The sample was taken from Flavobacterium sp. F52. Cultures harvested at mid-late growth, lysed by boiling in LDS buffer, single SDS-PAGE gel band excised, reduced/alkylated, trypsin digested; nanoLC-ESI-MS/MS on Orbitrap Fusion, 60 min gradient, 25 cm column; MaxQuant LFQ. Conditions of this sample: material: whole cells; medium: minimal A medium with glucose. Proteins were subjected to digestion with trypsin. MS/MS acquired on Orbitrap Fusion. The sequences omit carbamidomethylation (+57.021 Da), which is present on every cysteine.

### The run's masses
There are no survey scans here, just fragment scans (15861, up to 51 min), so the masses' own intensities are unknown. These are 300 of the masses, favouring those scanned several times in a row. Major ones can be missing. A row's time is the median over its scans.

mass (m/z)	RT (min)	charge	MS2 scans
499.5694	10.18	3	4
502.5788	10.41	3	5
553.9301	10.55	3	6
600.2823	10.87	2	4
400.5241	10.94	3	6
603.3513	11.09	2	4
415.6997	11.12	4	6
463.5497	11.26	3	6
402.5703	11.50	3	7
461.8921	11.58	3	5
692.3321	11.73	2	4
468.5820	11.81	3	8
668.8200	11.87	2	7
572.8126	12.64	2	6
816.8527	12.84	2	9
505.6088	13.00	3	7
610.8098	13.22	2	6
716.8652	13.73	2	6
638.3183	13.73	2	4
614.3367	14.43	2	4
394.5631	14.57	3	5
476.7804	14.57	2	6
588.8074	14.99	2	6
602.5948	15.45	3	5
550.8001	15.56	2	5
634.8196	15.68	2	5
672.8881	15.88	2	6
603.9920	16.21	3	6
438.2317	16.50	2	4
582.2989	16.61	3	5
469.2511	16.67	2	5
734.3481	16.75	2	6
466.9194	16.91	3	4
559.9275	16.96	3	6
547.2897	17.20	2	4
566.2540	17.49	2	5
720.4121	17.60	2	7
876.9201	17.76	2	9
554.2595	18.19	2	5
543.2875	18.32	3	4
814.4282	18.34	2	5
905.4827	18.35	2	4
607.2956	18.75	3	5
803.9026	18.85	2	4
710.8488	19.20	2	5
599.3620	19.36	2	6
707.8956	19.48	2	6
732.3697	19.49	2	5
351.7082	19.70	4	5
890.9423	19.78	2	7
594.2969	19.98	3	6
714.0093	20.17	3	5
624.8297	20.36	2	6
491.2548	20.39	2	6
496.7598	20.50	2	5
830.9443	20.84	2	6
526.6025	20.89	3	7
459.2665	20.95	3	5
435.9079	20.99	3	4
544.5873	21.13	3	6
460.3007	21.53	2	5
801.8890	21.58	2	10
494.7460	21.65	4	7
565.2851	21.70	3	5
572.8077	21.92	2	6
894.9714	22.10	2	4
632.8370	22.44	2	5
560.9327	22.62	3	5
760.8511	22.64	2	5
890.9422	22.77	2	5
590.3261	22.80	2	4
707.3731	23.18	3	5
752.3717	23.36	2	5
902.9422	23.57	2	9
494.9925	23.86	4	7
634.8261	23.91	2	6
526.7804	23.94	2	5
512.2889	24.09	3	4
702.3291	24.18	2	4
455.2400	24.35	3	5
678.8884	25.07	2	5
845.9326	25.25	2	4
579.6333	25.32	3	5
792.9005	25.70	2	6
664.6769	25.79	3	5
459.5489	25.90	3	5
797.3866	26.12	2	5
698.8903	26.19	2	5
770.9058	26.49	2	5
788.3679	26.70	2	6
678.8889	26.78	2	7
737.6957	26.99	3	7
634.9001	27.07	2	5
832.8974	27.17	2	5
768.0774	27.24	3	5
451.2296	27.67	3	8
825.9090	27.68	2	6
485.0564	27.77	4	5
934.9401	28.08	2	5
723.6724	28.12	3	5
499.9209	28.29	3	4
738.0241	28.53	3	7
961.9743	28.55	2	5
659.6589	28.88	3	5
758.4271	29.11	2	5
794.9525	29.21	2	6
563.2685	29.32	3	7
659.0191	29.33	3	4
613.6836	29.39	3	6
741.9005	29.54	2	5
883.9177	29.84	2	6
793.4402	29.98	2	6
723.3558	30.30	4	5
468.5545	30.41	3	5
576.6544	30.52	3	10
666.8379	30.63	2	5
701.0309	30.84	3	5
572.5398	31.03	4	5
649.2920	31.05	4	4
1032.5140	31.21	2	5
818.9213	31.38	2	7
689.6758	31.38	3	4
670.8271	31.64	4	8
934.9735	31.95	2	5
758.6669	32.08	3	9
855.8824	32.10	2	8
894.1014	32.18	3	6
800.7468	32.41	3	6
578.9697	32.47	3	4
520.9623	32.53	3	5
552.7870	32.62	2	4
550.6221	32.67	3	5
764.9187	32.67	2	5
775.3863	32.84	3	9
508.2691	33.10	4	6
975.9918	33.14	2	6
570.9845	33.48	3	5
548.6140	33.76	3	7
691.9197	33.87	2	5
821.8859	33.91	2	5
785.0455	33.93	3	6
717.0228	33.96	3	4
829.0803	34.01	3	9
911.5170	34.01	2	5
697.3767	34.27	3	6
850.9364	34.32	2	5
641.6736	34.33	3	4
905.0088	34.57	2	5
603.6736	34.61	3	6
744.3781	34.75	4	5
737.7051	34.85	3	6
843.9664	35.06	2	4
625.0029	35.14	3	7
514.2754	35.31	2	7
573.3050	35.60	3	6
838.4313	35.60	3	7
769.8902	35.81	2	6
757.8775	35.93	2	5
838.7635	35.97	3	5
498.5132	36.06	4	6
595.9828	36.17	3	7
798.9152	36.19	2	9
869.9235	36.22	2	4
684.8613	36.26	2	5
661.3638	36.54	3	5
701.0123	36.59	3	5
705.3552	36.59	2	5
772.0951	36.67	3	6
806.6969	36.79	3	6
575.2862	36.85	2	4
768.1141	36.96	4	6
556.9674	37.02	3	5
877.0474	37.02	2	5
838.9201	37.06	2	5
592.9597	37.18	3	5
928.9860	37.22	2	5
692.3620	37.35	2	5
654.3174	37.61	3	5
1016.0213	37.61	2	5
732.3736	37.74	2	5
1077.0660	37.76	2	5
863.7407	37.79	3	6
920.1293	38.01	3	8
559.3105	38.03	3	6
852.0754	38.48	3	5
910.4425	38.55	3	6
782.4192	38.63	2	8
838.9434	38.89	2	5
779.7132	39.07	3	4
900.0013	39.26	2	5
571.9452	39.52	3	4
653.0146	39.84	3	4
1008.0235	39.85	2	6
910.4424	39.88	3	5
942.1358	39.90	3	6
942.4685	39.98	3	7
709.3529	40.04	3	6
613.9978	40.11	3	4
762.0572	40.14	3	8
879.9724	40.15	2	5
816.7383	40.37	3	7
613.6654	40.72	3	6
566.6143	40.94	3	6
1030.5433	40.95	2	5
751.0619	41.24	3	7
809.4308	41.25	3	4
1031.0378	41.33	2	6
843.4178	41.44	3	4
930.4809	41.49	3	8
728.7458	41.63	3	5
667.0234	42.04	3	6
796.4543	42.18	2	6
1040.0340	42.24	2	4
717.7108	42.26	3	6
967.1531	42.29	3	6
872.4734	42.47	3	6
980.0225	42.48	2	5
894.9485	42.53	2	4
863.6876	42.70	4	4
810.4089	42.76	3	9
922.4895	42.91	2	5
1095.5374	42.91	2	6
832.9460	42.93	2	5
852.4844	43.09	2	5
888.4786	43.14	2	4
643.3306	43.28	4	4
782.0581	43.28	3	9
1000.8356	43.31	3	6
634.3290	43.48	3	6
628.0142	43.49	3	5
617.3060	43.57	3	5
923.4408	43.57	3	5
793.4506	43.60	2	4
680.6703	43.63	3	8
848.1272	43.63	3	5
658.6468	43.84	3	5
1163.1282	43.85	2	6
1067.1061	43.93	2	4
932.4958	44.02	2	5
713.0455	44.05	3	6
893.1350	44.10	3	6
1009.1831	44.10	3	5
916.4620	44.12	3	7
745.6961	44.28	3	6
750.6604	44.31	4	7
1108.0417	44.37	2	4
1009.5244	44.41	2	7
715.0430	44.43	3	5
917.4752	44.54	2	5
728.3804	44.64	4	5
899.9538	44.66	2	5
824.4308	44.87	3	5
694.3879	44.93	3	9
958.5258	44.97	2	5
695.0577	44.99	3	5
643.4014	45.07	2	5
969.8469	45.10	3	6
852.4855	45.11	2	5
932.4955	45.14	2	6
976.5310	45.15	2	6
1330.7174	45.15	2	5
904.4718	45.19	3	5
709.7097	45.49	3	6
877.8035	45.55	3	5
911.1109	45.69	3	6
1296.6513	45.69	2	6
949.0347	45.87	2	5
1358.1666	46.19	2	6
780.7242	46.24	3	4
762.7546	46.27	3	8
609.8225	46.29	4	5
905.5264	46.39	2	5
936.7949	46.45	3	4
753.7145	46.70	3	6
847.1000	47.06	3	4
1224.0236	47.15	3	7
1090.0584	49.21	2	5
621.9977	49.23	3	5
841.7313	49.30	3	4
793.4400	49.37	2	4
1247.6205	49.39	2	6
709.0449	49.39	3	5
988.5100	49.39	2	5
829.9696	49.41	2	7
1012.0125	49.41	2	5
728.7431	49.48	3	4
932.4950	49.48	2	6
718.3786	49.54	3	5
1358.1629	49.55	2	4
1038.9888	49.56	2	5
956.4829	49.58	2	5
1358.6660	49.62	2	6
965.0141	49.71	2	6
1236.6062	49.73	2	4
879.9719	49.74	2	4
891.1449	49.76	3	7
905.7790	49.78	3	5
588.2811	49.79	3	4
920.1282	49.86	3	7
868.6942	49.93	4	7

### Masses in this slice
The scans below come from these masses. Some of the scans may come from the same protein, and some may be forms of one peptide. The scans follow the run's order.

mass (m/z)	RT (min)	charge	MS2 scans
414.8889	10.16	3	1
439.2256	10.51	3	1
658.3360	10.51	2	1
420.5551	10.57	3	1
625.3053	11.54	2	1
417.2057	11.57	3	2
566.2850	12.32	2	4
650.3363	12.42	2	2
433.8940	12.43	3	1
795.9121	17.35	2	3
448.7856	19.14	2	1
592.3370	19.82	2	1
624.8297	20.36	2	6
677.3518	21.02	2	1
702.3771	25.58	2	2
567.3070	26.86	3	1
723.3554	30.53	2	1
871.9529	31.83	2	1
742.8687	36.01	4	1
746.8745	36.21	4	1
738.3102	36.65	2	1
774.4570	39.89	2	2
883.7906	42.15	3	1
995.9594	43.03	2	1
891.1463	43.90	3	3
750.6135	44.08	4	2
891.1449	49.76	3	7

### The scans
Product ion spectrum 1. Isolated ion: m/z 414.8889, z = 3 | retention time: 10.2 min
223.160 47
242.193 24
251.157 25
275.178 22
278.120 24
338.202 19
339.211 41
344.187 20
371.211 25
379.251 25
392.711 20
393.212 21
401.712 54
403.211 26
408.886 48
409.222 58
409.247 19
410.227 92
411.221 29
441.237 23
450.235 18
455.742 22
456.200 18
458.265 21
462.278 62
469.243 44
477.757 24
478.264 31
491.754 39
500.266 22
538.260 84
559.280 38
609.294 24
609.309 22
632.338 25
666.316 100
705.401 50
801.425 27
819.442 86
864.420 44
Rank 1: HLKPTGANYNK
Posterior probability: 0.99
Lower-ranked matches: n/a
Source protein: Glycosyl transferase family 2 (SAMN02927916_3530, A0ABY0M3H4, Flavobacterium anhuiense)
Peak assignments:
| m/z | ion |
|---|---|
| 401.712 | b8-NH3++ |
| 408.886 | precursor-H2O+++ |
| 409.222 | precursor-H2O+++ iso1 |
| 410.227 | b8++ |
| 491.754 | b9++ |
| 538.260 | y4 |
| 609.294 | y5 |
| 666.316 | y6 |
| 705.401 | b7 |
| 801.425 | b8-H2O |
| 819.442 | b8 |
| 864.420 | y8 |

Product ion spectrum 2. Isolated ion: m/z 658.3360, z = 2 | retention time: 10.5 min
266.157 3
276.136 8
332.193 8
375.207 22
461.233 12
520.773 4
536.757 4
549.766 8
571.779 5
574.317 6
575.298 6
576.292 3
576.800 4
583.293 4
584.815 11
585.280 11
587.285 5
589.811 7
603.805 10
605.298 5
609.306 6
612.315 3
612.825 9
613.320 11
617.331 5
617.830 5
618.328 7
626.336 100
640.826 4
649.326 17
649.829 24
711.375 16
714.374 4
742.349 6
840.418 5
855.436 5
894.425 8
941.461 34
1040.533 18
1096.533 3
Rank 1: M[Oxidation]KVTEHIENAK
Posterior probability: 0.99
Lower-ranked matches: n/a
Source protein: Methylenetetrahydrofolate reductase (NU08_1112, A0A444W3S2, Flavobacterium anhuiense)
Peak assignments:
| m/z | ion |
|---|---|
| 276.136 | b2 |
| 332.193 | y3 |
| 375.207 | b3 |
| 461.233 | y4 |
| 520.773 | y9++ |
| 549.766 | b9++ |
| 574.317 | y5 |
| 584.815 | y10++ |
| 585.280 | b10++ |
| 587.285 | b5-H2O |
| 605.298 | b5 |
| 626.336 | precursor-CH4SO++ |
| 649.326 | precursor-H2O++ |
| 649.829 | precursor-NH3++ |
| 711.375 | y6 |
| 742.349 | b6 |
| 840.418 | y7 |
| 855.436 | b7 |
| 941.461 | y8 |
| 1040.533 | y9 |

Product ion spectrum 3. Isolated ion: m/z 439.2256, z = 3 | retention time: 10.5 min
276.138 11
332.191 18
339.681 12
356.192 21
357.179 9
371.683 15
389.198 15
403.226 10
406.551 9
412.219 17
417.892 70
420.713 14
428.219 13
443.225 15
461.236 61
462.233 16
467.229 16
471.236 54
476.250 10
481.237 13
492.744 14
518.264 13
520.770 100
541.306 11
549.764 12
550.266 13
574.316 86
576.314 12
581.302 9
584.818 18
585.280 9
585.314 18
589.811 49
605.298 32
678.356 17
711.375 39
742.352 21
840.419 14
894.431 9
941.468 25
Same neutral mass as scan 2, at another charge and at about the same time. Shared peaks include that scan's y3, y4, y5, y6, y7, y8, y9++ and y10++.
Rank 1: M[Oxidation]KVTEHIENAK
Posterior probability: 0.99
Lower-ranked matches: n/a
Source protein: Methylenetetrahydrofolate reductase (NU08_1112, A0A444W3S2, Flavobacterium anhuiense)
Peak assignments:
| m/z | ion |
|---|---|
| 276.138 | b2 |
| 332.191 | y3 |
| 356.192 | y6++ |
| 371.683 | b6++ |
| 417.892 | precursor-CH4SO+++ |
| 420.713 | y7++ |
| 428.219 | b7++ |
| 443.225 | y4-H2O |
| 461.236 | y4 |
| 462.233 | y8-H2O++ |
| 471.236 | y8++ |
| 476.250 | b4 |
| 481.237 | internal TEHI |
| 492.744 | b8++ |
| 520.770 | y9++ |
| 549.764 | b9++ |
| 550.266 | b9++ iso1 |
| 574.316 | y5 |
| 584.818 | y10++ |
| 585.280 | b10++ |
| 585.314 | y10++ iso1 |
| 605.298 | b5 |
| 678.356 | b6-CH4SO |
| 711.375 | y6 |
| 742.352 | b6 |
| 840.419 | y7 |
| 941.468 | y8 |

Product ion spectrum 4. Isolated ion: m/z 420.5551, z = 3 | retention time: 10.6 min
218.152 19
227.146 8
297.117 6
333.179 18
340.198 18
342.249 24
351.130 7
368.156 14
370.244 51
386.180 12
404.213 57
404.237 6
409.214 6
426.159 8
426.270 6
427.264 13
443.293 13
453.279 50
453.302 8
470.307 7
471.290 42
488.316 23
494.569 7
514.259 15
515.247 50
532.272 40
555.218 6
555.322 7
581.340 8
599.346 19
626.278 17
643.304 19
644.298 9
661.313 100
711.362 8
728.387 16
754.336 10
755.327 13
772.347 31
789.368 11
Rank 1: KGALTQEQADAK
Posterior probability: 0.99
Lower-ranked matches: n/a
Source protein: Small ribosomal subunit protein bS16 (rpsP, A0A1G5BCA0, Flavobacterium anhuiense)
Peak assignments:
| m/z | ion |
|---|---|
| 218.152 | y2 |
| 227.146 | b5-H2O++ |
| 333.179 | y3 |
| 342.249 | a4 |
| 370.244 | b4 |
| 386.180 | y7-H2O++ |
| 404.213 | y4 |
| 443.293 | a5 |
| 453.279 | b5-H2O |
| 471.290 | b5 |
| 514.259 | y5-H2O |
| 515.247 | y5-NH3 |
| 532.272 | y5 |
| 581.340 | b6-H2O |
| 599.346 | b6 |
| 643.304 | y6-H2O |
| 644.298 | y6-NH3 |
| 661.313 | y6 |
| 711.362 | b7-NH3 |
| 728.387 | b7 |
| 772.347 | y7-NH3 |
| 789.368 | y7 |

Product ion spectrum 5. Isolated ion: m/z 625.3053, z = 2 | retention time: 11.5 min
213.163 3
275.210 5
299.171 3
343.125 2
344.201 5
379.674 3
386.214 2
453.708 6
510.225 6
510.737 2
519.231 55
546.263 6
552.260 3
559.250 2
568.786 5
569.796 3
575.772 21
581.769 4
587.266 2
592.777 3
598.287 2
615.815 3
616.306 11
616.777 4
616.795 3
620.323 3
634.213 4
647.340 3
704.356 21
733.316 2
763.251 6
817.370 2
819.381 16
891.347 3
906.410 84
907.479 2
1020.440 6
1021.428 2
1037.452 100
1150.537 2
Rank 1: VIMSDGQDEKK
Posterior probability: 0.99
Lower-ranked matches: n/a
Peak assignments:
| m/z | ion |
|---|---|
| 213.163 | b2 |
| 275.210 | y2 |
| 344.201 | b3 |
| 453.708 | y8++ |
| 510.225 | y9-H2O++ |
| 519.231 | y9++ |
| 546.263 | b5 |
| 552.260 | b10++ |
| 575.772 | y10++ |
| 616.306 | precursor-H2O++ |
| 616.795 | precursor-NH3++ |
| 647.340 | y5 |
| 704.356 | y6 |
| 819.381 | y7 |
| 906.410 | y8 |
| 1020.440 | y9-NH3 |
| 1037.452 | y9 |
| 1150.537 | y10 |

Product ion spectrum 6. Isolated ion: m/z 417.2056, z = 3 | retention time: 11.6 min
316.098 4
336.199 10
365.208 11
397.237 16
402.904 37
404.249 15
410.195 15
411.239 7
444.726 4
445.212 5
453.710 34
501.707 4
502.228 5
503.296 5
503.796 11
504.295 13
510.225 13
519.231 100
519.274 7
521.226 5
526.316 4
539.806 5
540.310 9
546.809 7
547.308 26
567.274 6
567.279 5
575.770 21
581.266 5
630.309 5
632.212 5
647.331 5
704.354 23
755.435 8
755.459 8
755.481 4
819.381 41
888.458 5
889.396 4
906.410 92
Same neutral mass as scan 5, in a different charge state and at about the same time. Shared peaks include scan 5's y5, y6, y7, y8, y8++, y9++ and y10++.
Rank 1: VIMSDGQDEKK
Posterior probability: 0.99
Lower-ranked matches: n/a
Peak assignments:
| m/z | ion |
|---|---|
| 404.249 | y3 |
| 410.195 | y7++ |
| 453.710 | y8++ |
| 510.225 | y9-H2O++ |
| 519.231 | y9++ |
| 519.274 | y4 |
| 575.770 | y10++ |
| 630.309 | y5-NH3 |
| 647.331 | y5 |
| 704.354 | y6 |
| 819.381 | y7 |
| 889.396 | y8-NH3 |
| 906.410 | y8 |

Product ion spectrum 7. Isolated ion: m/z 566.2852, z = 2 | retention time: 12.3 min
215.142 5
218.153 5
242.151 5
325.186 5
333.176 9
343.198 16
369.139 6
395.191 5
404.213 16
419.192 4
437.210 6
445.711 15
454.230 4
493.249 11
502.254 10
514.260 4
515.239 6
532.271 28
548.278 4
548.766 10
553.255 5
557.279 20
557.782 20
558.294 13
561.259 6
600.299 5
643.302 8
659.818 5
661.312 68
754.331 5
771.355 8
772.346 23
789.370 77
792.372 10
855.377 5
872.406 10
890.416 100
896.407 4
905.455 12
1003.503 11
Compared with scan 4, the neutral mass is about 128.09 Da lighter. The peaks in common include scan 4's y2, y3, y4, y5, y6 and y7. Moved by the same mass: scan 4's b4 to 242.151 (b3 here), b5 to 343.198 (b4 here), b7 to 600.299 (b6 here).
Rank 1: GALTQEQADAK
Posterior probability: 0.99
Lower-ranked matches: n/a
Source protein: Small ribosomal subunit protein bS16 (rpsP, A0A1G5BCA0, Flavobacterium anhuiense)
Peak assignments:
| m/z | ion |
|---|---|
| 218.153 | y2 |
| 242.151 | b3 |
| 325.186 | b4-H2O |
| 333.176 | y3 |
| 343.198 | b4 |
| 395.191 | y7++ |
| 404.213 | y4 |
| 445.711 | y8++ |
| 454.230 | b5-NH3 |
| 493.249 | y9-H2O++ |
| 502.254 | y9++ |
| 514.260 | y5-H2O |
| 515.239 | y5-NH3 |
| 532.271 | y5 |
| 557.279 | precursor-H2O++ |
| 557.782 | precursor-H2O++ iso1 |
| 600.299 | b6 |
| 643.302 | y6-H2O |
| 661.312 | y6 |
| 771.355 | y7-H2O |
| 772.346 | y7-NH3 |
| 789.370 | y7 |
| 872.406 | y8-H2O |
| 890.416 | y8 |
| 896.407 | b9-H2O |
| 1003.503 | y9 |

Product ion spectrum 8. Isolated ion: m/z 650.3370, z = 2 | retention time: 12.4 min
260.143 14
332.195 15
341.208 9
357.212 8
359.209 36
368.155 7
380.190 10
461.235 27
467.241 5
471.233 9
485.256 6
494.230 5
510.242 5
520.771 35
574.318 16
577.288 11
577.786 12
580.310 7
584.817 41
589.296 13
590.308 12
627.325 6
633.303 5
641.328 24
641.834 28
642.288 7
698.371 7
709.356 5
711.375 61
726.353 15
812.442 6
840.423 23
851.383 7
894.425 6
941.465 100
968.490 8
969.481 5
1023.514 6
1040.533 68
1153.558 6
Relative to scan 3, the neutral mass is about 16.00 Da lighter. Shared peaks include scan 3's y4, y5, y6, y7, y8, y8++, y9++ and y10++. Moved by the same mass, divided by the ion's charge: scan 3's b2 to 260.143, b5 to 589.296, b6 to 726.353, b10++ to 577.288.
Rank 1: MKVTEHIENAK
Posterior probability: 0.99
Lower-ranked matches: n/a
Source protein: Methylenetetrahydrofolate reductase (NU08_1112, A0A444W3S2, Flavobacterium anhuiense)
Peak assignments:
| m/z | ion |
|---|---|
| 260.143 | b2 |
| 332.195 | y3 |
| 359.209 | b3 |
| 368.155 | internal TEH |
| 380.190 | internal EHI |
| 461.235 | y4 |
| 471.233 | y8++ |
| 520.771 | y9++ |
| 574.318 | y5 |
| 577.288 | b10++ |
| 577.786 | b10++ iso1 |
| 584.817 | y10++ |
| 589.296 | b5 |
| 641.328 | precursor-H2O++ |
| 641.834 | precursor-NH3++ |
| 711.375 | y6 |
| 726.353 | b6 |
| 840.423 | y7 |
| 941.465 | y8 |
| 968.490 | b8 |
| 1023.514 | y9-NH3 |
| 1040.533 | y9 |
| 1153.558 | b10 |

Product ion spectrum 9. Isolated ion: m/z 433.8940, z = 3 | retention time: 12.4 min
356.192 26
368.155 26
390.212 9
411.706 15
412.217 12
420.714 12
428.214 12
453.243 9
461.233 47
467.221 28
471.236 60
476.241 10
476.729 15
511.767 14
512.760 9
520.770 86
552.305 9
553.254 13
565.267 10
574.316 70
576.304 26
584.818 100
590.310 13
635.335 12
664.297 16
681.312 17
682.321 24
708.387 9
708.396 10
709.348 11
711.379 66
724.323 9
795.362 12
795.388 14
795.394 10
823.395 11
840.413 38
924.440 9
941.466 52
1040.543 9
Same neutral mass as scan 8, in a different charge state and at about the same time. Recurring here: that scan's y5, y6, y7, y8, y8++, y9, y9++ and y10++.
Rank 1: MKVTEHIENAK
Posterior probability: 0.99
Lower-ranked matches: n/a
Source protein: Methylenetetrahydrofolate reductase (NU08_1112, A0A444W3S2, Flavobacterium anhuiense)
Peak assignments:
| m/z | ion |
|---|---|
| 356.192 | y6++ |
| 368.155 | internal TEH |
| 390.212 | y10+++ |
| 420.714 | y7++ |
| 428.214 | precursor-NH3+++ |
| 461.233 | y4 |
| 467.221 | internal VTEH |
| 471.236 | y8++ |
| 511.767 | y9-H2O++ |
| 520.770 | y9++ |
| 574.316 | y5 |
| 576.304 | y10-NH3++ |
| 584.818 | y10++ |
| 711.379 | y6 |
| 823.395 | y7-NH3 |
| 840.413 | y7 |
| 924.440 | y8-NH3 |
| 941.466 | y8 |
| 1040.543 | y9 |

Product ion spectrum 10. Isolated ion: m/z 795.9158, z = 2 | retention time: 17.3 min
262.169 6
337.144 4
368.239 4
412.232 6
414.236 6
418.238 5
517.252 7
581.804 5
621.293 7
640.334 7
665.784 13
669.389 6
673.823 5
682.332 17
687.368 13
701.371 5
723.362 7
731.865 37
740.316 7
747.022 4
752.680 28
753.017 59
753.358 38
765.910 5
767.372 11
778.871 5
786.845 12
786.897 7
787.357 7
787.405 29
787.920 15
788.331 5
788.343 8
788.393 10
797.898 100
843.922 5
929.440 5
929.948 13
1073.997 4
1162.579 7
Rank 1: KVSNPNALFSDDRK
Posterior probability: 0.90
Lower-ranked matches: n/a
Source protein: Lipoprotein (BB050_00685, A0AAC9CXR7, Flavobacterium anhuiense)
Peak assignments:
| m/z | ion |
|---|---|
| 418.238 | y3 |
| 581.804 | y10++ |
| 640.334 | b6 |
| 673.823 | y12-NH3++ |
| 682.332 | y12++ |
| 723.362 | y13-NH3++ |
| 731.865 | y13++ |
| 767.372 | y6 |
| 786.897 | precursor-H2O++ |
| 787.405 | precursor-NH3++ |
| 1162.579 | y10 |

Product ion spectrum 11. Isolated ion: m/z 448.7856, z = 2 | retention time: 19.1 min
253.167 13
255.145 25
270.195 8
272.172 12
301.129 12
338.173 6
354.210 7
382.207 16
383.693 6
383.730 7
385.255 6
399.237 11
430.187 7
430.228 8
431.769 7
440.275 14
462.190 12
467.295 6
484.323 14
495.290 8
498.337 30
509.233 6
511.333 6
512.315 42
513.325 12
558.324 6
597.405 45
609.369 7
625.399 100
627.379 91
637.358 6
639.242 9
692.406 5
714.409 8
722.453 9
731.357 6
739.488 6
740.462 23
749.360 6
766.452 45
Rank 1: LRELIPR
Posterior probability: 0.99
Lower-ranked matches: n/a
Source protein: Elongation factor 4 (lepA, A0A444W0P5, Flavobacterium anhuiense)
Peak assignments:
| m/z | ion |
|---|---|
| 253.167 | b2-NH3 |
| 255.145 | y2-NH3 |
| 270.195 | b2 |
| 272.172 | y2 |
| 382.207 | b3-NH3 |
| 383.730 | y6-NH3++ |
| 385.255 | y3 |
| 399.237 | b3 |
| 440.275 | precursor-NH3++ |
| 484.323 | a4 |
| 495.290 | b4-NH3 |
| 498.337 | y4 |
| 512.315 | b4 |
| 597.405 | a5 |
| 609.369 | y5-H2O |
| 625.399 | b5 |
| 627.379 | y5 |
| 722.453 | b6 |
| 766.452 | y6-NH3 |

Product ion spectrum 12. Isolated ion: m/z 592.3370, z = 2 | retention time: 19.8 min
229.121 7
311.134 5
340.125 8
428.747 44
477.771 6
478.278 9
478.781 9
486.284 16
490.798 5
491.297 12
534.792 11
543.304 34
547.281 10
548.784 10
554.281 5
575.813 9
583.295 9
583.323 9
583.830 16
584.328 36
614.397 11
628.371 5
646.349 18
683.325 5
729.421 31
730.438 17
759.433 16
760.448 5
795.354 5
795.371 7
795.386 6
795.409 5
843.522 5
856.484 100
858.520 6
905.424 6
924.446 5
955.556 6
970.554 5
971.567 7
Rank 1: EVVPLVKEDR
Posterior probability: 0.99
Lower-ranked matches: n/a
Source protein: Histidine ammonia-lyase (hutH, A0AAC9CWC5, Flavobacterium anhuiense)
Peak assignments:
| m/z | ion |
|---|---|
| 428.747 | y7++ |
| 478.278 | y8++ |
| 478.781 | y8++ iso1 |
| 547.281 | y4 |
| 646.349 | y5 |
| 759.433 | y6 |
| 856.484 | y7 |
| 955.556 | y8 |

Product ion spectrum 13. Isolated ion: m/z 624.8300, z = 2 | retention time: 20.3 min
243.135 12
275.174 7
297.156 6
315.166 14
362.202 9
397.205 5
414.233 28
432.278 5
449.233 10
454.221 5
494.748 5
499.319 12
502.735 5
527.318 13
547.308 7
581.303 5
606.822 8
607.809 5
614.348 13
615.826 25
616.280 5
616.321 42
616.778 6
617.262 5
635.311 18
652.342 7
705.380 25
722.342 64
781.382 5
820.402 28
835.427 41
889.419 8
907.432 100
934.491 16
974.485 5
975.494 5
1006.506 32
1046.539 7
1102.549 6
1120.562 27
Rank 1: KGEVISWSSAGK
Posterior probability: 0.99
Lower-ranked matches: n/a
Source protein: Small ribosomal subunit protein uS11 (rpsK, A0A1G5J9A0, Flavobacterium anhuiense)
Peak assignments:
| m/z | ion |
|---|---|
| 275.174 | y3 |
| 297.156 | b3-H2O |
| 315.166 | b3 |
| 362.202 | y4 |
| 397.205 | b4-NH3 |
| 414.233 | b4 |
| 449.233 | y5 |
| 499.319 | a5 |
| 527.318 | b5 |
| 614.348 | b6 |
| 615.826 | precursor-H2O++ |
| 616.321 | precursor-NH3++ |
| 635.311 | y6 |
| 722.342 | y7 |
| 835.427 | y8 |
| 934.491 | y9 |
| 974.485 | b9 |
| 975.494 | b9 iso1 |
| 1102.549 | b11 |
| 1120.562 | y11 |

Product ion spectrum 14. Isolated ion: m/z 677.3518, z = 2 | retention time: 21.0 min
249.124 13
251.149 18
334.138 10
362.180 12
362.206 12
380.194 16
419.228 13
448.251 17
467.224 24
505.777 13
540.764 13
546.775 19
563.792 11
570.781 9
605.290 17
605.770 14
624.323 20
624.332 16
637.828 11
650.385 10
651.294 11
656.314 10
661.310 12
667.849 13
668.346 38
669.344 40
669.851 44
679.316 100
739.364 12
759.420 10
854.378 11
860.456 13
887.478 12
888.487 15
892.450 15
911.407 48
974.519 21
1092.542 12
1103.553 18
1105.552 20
Rank 1: HLESPSLQSDLK
Posterior probability: 0.90
Lower-ranked matches: n/a
Source protein: Methylenetetrahydrofolate reductase (NU08_1112, A0A444W3S2, Flavobacterium anhuiense)
Peak assignments:
| m/z | ion |
|---|---|
| 251.149 | b2 |
| 362.180 | b3-H2O |
| 380.194 | b3 |
| 467.224 | b4 |
| 668.346 | precursor-H2O++ |
| 887.478 | y8 |
| 892.450 | b8 |
| 974.519 | y9 |
| 1103.553 | y10 |

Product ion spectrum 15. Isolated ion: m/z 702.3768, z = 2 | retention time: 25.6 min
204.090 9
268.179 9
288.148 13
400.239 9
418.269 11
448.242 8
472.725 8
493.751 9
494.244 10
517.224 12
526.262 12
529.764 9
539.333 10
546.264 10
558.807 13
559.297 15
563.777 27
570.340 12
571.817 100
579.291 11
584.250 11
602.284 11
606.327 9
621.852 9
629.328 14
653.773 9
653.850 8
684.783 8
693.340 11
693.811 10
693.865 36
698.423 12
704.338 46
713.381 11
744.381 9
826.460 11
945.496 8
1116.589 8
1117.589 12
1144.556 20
Rank 1: MRPGTLGICASIK
Posterior probability: 0.99
Lower-ranked matches: n/a
Source protein: Methylenetetrahydrofolate reductase (NU08_1112, A0A444W3S2, Flavobacterium anhuiense)
Peak assignments:
| m/z | ion |
|---|---|
| 288.148 | b2 |
| 418.269 | y4 |
| 493.751 | b9++ |
| 558.807 | y11++ |
| 563.777 | b11-H2O++ |
| 629.328 | b12++ |
| 693.865 | precursor-NH3++ |
| 713.381 | b7 |
| 826.460 | b8 |
| 945.496 | y9-NH3 |
| 1116.589 | y11 |
| 1144.556 | b11 |

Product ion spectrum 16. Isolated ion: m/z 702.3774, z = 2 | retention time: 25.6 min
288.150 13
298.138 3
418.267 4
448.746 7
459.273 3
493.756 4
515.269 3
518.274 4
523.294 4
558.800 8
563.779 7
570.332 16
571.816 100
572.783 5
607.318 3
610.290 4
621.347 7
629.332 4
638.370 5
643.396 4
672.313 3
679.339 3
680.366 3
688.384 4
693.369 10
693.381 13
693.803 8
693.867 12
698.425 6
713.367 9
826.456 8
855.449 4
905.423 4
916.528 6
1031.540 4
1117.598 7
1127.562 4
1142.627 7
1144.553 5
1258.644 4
Same precursor as scan 15 and at about the same time. Recurring here: that scan's b2, b7, b8, b9++, b11, b12++, y4 and y11++.
Rank 1: MRPGTLGICASIK
Posterior probability: 0.99
Lower-ranked matches: n/a
Source protein: Methylenetetrahydrofolate reductase (NU08_1112, A0A444W3S2, Flavobacterium anhuiense)
Peak assignments:
| m/z | ion |
|---|---|
| 288.150 | b2 |
| 418.267 | y4 |
| 493.756 | b9++ |
| 558.800 | y11++ |
| 563.779 | b11-H2O++ |
| 572.783 | b11++ |
| 629.332 | b12++ |
| 693.369 | precursor-H2O++ |
| 693.867 | precursor-NH3++ |
| 713.367 | b7 |
| 826.456 | b8 |
| 1144.553 | b11 |

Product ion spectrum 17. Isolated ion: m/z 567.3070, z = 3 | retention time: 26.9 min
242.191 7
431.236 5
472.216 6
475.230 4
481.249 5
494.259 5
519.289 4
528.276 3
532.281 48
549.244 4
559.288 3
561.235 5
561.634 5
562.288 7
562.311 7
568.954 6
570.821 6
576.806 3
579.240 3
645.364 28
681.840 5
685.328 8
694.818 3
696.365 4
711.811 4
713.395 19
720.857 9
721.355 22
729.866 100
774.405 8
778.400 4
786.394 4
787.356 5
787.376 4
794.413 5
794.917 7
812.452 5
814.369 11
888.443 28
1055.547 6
Rank 1: IKPPYNVNELTQQR
Posterior probability: 0.99
Lower-ranked matches: n/a
Source protein: Histidinol-phosphate aminotransferase (hisC, A0ABY0LNH6, Flavobacterium anhuiense)
Peak assignments:
| m/z | ion |
|---|---|
| 431.236 | y3 |
| 472.216 | internal PPYN |
| 494.259 | y8++ |
| 528.276 | b9++ |
| 532.281 | y4 |
| 561.634 | precursor-NH3+++ |
| 645.364 | y5 |
| 685.328 | internal PPYNVN |
| 696.365 | b6-NH3 |
| 713.395 | b6 |
| 720.857 | y12-H2O++ |
| 721.355 | y12-NH3++ |
| 729.866 | y12++ |
| 774.405 | y6 |
| 812.452 | b7 |
| 888.443 | y7 |
| 1055.547 | b9 |

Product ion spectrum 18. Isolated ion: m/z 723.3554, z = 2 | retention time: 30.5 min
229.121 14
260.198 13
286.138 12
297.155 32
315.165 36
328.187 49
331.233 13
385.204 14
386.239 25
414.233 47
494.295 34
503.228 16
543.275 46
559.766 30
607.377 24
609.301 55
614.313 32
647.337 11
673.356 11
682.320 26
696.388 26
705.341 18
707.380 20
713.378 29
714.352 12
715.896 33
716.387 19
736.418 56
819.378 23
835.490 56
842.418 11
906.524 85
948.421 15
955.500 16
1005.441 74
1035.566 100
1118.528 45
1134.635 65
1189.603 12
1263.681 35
Rank 1: DIVLGEHFEQMK
Posterior probability: 0.99
Lower-ranked matches: n/a
Peak assignments:
| m/z | ion |
|---|---|
| 328.187 | b3 |
| 503.228 | y8++ |
| 559.766 | y9++ |
| 609.301 | y10++ |
| 682.320 | y5 |
| 714.352 | precursor-H2O++ |
| 819.378 | y6 |
| 948.421 | y7 |
| 1005.441 | y8 |
| 1118.528 | y9 |

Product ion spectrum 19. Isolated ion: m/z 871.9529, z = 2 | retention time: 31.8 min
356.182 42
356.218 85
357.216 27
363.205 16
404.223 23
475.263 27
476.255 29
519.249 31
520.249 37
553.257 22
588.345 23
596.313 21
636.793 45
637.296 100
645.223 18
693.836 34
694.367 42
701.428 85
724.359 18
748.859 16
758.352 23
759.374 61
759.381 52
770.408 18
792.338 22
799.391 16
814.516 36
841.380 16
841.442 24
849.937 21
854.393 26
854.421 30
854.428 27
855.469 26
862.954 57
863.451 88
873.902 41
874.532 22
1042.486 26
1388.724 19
Rank 1: unassigned

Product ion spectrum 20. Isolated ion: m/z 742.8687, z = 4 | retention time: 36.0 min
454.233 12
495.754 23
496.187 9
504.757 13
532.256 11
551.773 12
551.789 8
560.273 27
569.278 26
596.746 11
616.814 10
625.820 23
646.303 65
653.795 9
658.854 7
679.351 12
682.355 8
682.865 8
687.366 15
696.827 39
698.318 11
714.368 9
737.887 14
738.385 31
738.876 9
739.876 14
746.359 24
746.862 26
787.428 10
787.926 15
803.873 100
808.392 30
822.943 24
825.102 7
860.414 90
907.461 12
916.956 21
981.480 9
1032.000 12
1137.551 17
Rank 1: SIHNGGIEVTEIIDVTPMPHNGCRPPK
Posterior probability: 0.90
Lower-ranked matches: n/a
Source protein: Small ribosomal subunit protein uS11 (rpsK, A0A1G5J9A0, Flavobacterium anhuiense)
Peak assignments:
| m/z | ion |
|---|---|
| 454.233 | b9++ |
| 495.754 | b10-H2O++ |
| 504.757 | b10++ |
| 560.273 | b11-H2O++ |
| 569.278 | b11++ |
| 616.814 | b12-H2O++ |
| 625.820 | b12++ |
| 679.351 | b7 |
| 714.368 | y6 |
| 739.876 | b14++ |
| 808.392 | b8 |
| 907.461 | b9 |
| 1137.551 | b11 |

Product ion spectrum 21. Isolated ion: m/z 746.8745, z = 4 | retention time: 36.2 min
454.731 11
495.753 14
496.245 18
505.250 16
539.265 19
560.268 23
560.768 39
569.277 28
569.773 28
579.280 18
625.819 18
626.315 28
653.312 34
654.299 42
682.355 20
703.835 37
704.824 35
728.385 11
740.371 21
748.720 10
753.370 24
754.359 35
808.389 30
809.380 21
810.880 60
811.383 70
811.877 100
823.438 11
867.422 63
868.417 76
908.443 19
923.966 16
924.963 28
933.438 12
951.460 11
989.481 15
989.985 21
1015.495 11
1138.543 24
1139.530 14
Against scan 20, the neutral mass is about 16.02 Da heavier. Shared peaks include that scan's b8, b11++ and b12++.
Rank 1: SIHNGGIEVTEIIDVTPM[Oxidation]PHNGCRPPK
Posterior probability: 0.60
Lower-ranked matches: something unlisted - 0.40
Source protein: Small ribosomal subunit protein uS11 (rpsK, A0A1G5J9A0, Flavobacterium anhuiense), if the peptide is right
Peak assignments:
| m/z | ion |
|---|---|
| 495.753 | b10-H2O++ |
| 496.245 | b10-NH3++ |
| 560.268 | b11-H2O++ |
| 560.768 | b11-NH3++ |
| 569.277 | b11++ |
| 625.819 | b12++ |
| 682.355 | b13++ |
| 808.389 | b8 |
| 811.383 | y14++ |

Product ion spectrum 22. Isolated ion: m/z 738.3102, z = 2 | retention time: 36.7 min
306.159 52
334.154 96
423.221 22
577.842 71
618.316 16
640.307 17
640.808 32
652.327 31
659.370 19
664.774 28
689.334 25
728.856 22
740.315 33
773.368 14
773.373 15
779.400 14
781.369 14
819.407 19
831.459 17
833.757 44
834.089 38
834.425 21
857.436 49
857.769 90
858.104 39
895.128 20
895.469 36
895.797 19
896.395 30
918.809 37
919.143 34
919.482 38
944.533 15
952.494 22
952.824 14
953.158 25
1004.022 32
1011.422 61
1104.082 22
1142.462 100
Rank 1: FWMEDESAGFEK
Posterior probability: 0.90
Lower-ranked matches: n/a
Peak assignments:
| m/z | ion |
|---|---|
| 306.159 | a2 |
| 334.154 | b2 |
| 423.221 | y3 |
| 664.774 | y11++ |
| 1011.422 | y9 |
| 1142.462 | y10 |

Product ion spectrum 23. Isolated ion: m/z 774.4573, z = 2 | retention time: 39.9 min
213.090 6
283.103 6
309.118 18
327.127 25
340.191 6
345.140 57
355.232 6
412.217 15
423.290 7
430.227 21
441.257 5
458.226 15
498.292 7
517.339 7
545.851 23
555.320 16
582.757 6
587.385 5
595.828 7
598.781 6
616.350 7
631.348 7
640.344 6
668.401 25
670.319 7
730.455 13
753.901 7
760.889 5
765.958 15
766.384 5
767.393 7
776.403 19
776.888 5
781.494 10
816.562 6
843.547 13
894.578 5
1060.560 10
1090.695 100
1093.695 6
Rank 1: ETNIPVILIGHITK
Posterior probability: 0.90
Lower-ranked matches: n/a
Peak assignments:
| m/z | ion |
|---|---|
| 213.090 | b2-H2O |
| 327.127 | b3-H2O |
| 345.140 | b3 |
| 430.227 | a4 |
| 458.226 | b4 |
| 545.851 | y10++ |
| 555.320 | y5 |
| 668.401 | y6 |
| 765.958 | precursor-NH3++ |
| 781.494 | y7 |
| 894.578 | y8 |
| 1090.695 | y10 |

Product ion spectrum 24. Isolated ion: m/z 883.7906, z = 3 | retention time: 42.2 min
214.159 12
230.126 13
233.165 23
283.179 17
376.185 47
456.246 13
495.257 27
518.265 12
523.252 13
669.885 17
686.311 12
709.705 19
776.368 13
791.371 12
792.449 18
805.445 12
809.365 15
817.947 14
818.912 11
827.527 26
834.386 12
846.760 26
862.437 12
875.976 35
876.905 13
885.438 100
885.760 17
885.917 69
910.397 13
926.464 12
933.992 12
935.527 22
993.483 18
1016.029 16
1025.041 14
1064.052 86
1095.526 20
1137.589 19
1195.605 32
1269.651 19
Rank 1: LFDFPYYQQETYNLPVALATKK
Posterior probability: 0.60
Lower-ranked matches: something unlisted - 0.40
Source protein: Long-chain-fatty-acid--CoA ligase FadD15 (BB050_02863, A0AAC9D5S0, Flavobacterium anhuiense), if the peptide is right
Peak assignments:
| m/z | ion |
|---|---|
| 233.165 | a2 |
| 376.185 | b3 |
| 495.257 | a4 |
| 523.252 | b4 |
| 827.527 | y8 |
| 933.992 | y16++ |
| 1064.052 | y18++ |
| 1137.589 | y19++ |

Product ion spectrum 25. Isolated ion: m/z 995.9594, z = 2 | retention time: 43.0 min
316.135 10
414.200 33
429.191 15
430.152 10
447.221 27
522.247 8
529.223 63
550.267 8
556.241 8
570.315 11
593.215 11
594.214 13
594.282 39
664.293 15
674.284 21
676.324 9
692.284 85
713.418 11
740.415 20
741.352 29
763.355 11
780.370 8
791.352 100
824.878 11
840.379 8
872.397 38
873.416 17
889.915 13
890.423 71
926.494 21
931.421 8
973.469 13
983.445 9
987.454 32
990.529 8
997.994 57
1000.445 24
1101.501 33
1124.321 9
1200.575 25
Rank 1: VDAGADYVVTQMFFDNAK
Posterior probability: 0.99
Lower-ranked matches: n/a
Source protein: Methylenetetrahydrofolate reductase (NU08_1112, A0A444W3S2, Flavobacterium anhuiense)
Peak assignments:
| m/z | ion |
|---|---|
| 414.200 | b5 |
| 447.221 | y4 |
| 529.223 | b6 |
| 594.282 | y5 |
| 664.293 | a7 |
| 674.284 | b7-H2O |
| 692.284 | b7 |
| 741.352 | y6 |
| 763.355 | a8 |
| 780.370 | y13-H2O++ |
| 791.352 | b8 |
| 824.878 | y14++ |
| 872.397 | y7 |
| 890.423 | b9 |
| 973.469 | b10-H2O |
| 983.445 | y8-NH3 |
| 987.454 | precursor-NH3++ |
| 1000.445 | y8 |
| 1101.501 | y9 |
| 1200.575 | y10 |

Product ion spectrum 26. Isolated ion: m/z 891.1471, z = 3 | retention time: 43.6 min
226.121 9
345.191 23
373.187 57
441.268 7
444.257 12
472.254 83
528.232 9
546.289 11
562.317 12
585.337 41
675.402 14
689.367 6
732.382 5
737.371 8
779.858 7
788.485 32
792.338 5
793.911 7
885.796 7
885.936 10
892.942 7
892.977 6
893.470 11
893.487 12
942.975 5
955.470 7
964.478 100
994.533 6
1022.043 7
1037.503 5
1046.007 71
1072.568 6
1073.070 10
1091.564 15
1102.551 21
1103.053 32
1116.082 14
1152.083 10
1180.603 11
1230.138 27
Rank 1: VIVESTGEAHISATFNNIIISLTNK
Posterior probability: 0.90
Lower-ranked matches: n/a
Source protein: Small ribosomal subunit protein uS11 (rpsK, A0A1G5J9A0, Flavobacterium anhuiense)
Peak assignments:
| m/z | ion |
|---|---|
| 441.268 | b4 |
| 562.317 | y5 |
| 675.402 | y6 |
| 788.485 | y7 |
| 885.936 | b17++ |
| 893.487 | y16++ |
| 1022.043 | y19++ |
| 1072.568 | y20++ |
| 1073.070 | y20++ iso1 |
| 1116.082 | y21++ |
| 1180.603 | y22++ |
| 1230.138 | y23++ |

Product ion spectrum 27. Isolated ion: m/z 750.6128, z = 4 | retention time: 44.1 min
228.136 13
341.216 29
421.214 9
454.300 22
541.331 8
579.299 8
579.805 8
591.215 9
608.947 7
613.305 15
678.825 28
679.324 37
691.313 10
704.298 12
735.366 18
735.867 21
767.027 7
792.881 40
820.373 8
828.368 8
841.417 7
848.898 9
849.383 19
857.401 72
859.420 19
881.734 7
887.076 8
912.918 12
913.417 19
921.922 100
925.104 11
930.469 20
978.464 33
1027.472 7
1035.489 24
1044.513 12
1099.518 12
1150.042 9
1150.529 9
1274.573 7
Rank 1: VQIISCTGANLEEDIMNLVAHSHYER
Posterior probability: 0.99
Lower-ranked matches: n/a
Peak assignments:
| m/z | ion |
|---|---|
| 228.136 | b2 |
| 341.216 | b3 |
| 454.300 | b4 |
| 541.331 | b5 |
| 613.305 | y10++ |
| 678.825 | y11++ |
| 679.324 | y11++ iso1 |
| 691.313 | y5 |
| 735.366 | y12++ |
| 735.867 | y12++ iso1 |
| 767.027 | y20+++ |
| 792.881 | y13++ |
| 820.373 | y21+++ |
| 828.368 | y6 |
| 841.417 | b8-H2O |
| 848.898 | y14-NH3++ |
| 849.383 | y22+++ |
| 857.401 | y14++ |
| 859.420 | b8 |
| 887.076 | y23+++ |
| 912.918 | y15-H2O++ |
| 913.417 | y15-NH3++ |
| 921.922 | y15++ |
| 930.469 | b9 |
| 978.464 | y16++ |
| 1027.472 | b10-NH3 |
| 1035.489 | y17++ |
| 1044.513 | b10 |
| 1099.518 | y19++ |
| 1150.042 | y20++ |

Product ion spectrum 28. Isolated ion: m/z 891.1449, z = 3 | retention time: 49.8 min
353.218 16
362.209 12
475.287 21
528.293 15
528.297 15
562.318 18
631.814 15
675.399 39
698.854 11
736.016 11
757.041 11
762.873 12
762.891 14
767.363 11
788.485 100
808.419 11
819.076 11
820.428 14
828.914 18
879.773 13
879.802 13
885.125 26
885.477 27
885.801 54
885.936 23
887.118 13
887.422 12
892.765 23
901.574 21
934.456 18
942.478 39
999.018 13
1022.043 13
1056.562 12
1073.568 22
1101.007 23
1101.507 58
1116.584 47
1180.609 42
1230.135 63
Same precursor as scan 26, but 6 min later. Shared peaks include that scan's b17++, y5, y6, y7, y19++, y22++ and y23++.
Rank 1: VIVESTGEAHISATFNNIIISLTNK
Posterior probability: 0.90
Lower-ranked matches: n/a
Source protein: Small ribosomal subunit protein uS11 (rpsK, A0A1G5J9A0, Flavobacterium anhuiense)
Peak assignments:
| m/z | ion |
|---|---|
| 475.287 | y4 |
| 528.297 | b5 |
| 562.318 | y5 |
| 675.399 | y6 |
| 762.891 | b15-H2O++ |
| 788.485 | y7 |
| 820.428 | y23+++ |
| 828.914 | b16++ |
| 885.477 | precursor-NH3+++ |
| 885.936 | b17++ |
| 901.574 | y8 |
| 942.478 | b18++ |
| 999.018 | b19++ |
| 1022.043 | y19++ |
| 1180.609 | y22++ |
| 1230.135 | y23++ |

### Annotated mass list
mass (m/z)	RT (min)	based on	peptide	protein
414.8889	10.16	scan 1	HLKPTGANYNK	Glycosyl transferase family 2 (A0ABY0M3H4)
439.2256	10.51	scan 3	M[Oxidation]KVTEHIENAK	Methylenetetrahydrofolate reductase (A0A444W3S2)
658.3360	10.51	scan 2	M[Oxidation]KVTEHIENAK	Methylenetetrahydrofolate reductase (A0A444W3S2)
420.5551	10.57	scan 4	KGALTQEQADAK	rpsP
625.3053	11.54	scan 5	VIMSDGQDEKK	-
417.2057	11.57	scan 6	VIMSDGQDEKK	-
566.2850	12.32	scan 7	GALTQEQADAK	rpsP
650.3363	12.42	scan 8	MKVTEHIENAK	Methylenetetrahydrofolate reductase (A0A444W3S2)
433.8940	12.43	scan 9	MKVTEHIENAK	Methylenetetrahydrofolate reductase (A0A444W3S2)
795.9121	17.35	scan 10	KVSNPNALFSDDRK	Lipoprotein (A0AAC9CXR7)
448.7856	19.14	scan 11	LRELIPR	lepA
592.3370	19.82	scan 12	EVVPLVKEDR	hutH
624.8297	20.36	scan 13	KGEVISWSSAGK	rpsK
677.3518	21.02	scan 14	HLESPSLQSDLK	Methylenetetrahydrofolate reductase (A0A444W3S2)
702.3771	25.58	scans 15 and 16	MRPGTLGICASIK	Methylenetetrahydrofolate reductase (A0A444W3S2)
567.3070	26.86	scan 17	IKPPYNVNELTQQR	hisC
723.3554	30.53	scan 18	DIVLGEHFEQMK	-
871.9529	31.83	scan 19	unassigned	-
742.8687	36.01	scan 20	SIHNGGIEVTEIIDVTPMPHNGCRPPK	rpsK
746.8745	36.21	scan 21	SIHNGGIEVTEIIDVTPM[Oxidation]PHNGCRPPK (uncertain)	rpsK, if the peptide is right
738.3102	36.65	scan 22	FWMEDESAGFEK	-
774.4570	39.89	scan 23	ETNIPVILIGHITK	-
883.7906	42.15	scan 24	LFDFPYYQQETYNLPVALATKK (uncertain)	Long-chain-fatty-acid--CoA ligase FadD15 (A0AAC9D5S0), if the peptide is right
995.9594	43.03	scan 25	VDAGADYVVTQMFFDNAK	Methylenetetrahydrofolate reductase (A0A444W3S2)
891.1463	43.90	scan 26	VIVESTGEAHISATFNNIIISLTNK	rpsK
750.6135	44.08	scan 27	VQIISCTGANLEEDIMNLVAHSHYER	-
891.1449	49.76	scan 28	VIVESTGEAHISATFNNIIISLTNK	rpsK

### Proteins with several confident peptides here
- Scans 2, 3, 8, 9, 14, 15, 16 and 25: 4 peptides of Methylenetetrahydrofolate reductase (NU08_1112, A0A444W3S2, Flavobacterium anhuiense). These scans cover residues 1-11, 73-85, 184-195 and 201-218 of its 318 residues.
- Scans 4 and 7: 2 peptides of Small ribosomal subunit protein bS16 (rpsP, A0A1G5BCA0, Flavobacterium anhuiense). These scans cover residues 91-102 of its 186 residues.
- Scans 13, 20, 26 and 28: 3 peptides of Small ribosomal subunit protein uS11 (rpsK, A0A1G5J9A0, Flavobacterium anhuiense). These scans cover residues 11-47 and 97-123 of its 127 residues. Scan 21 may belong here too.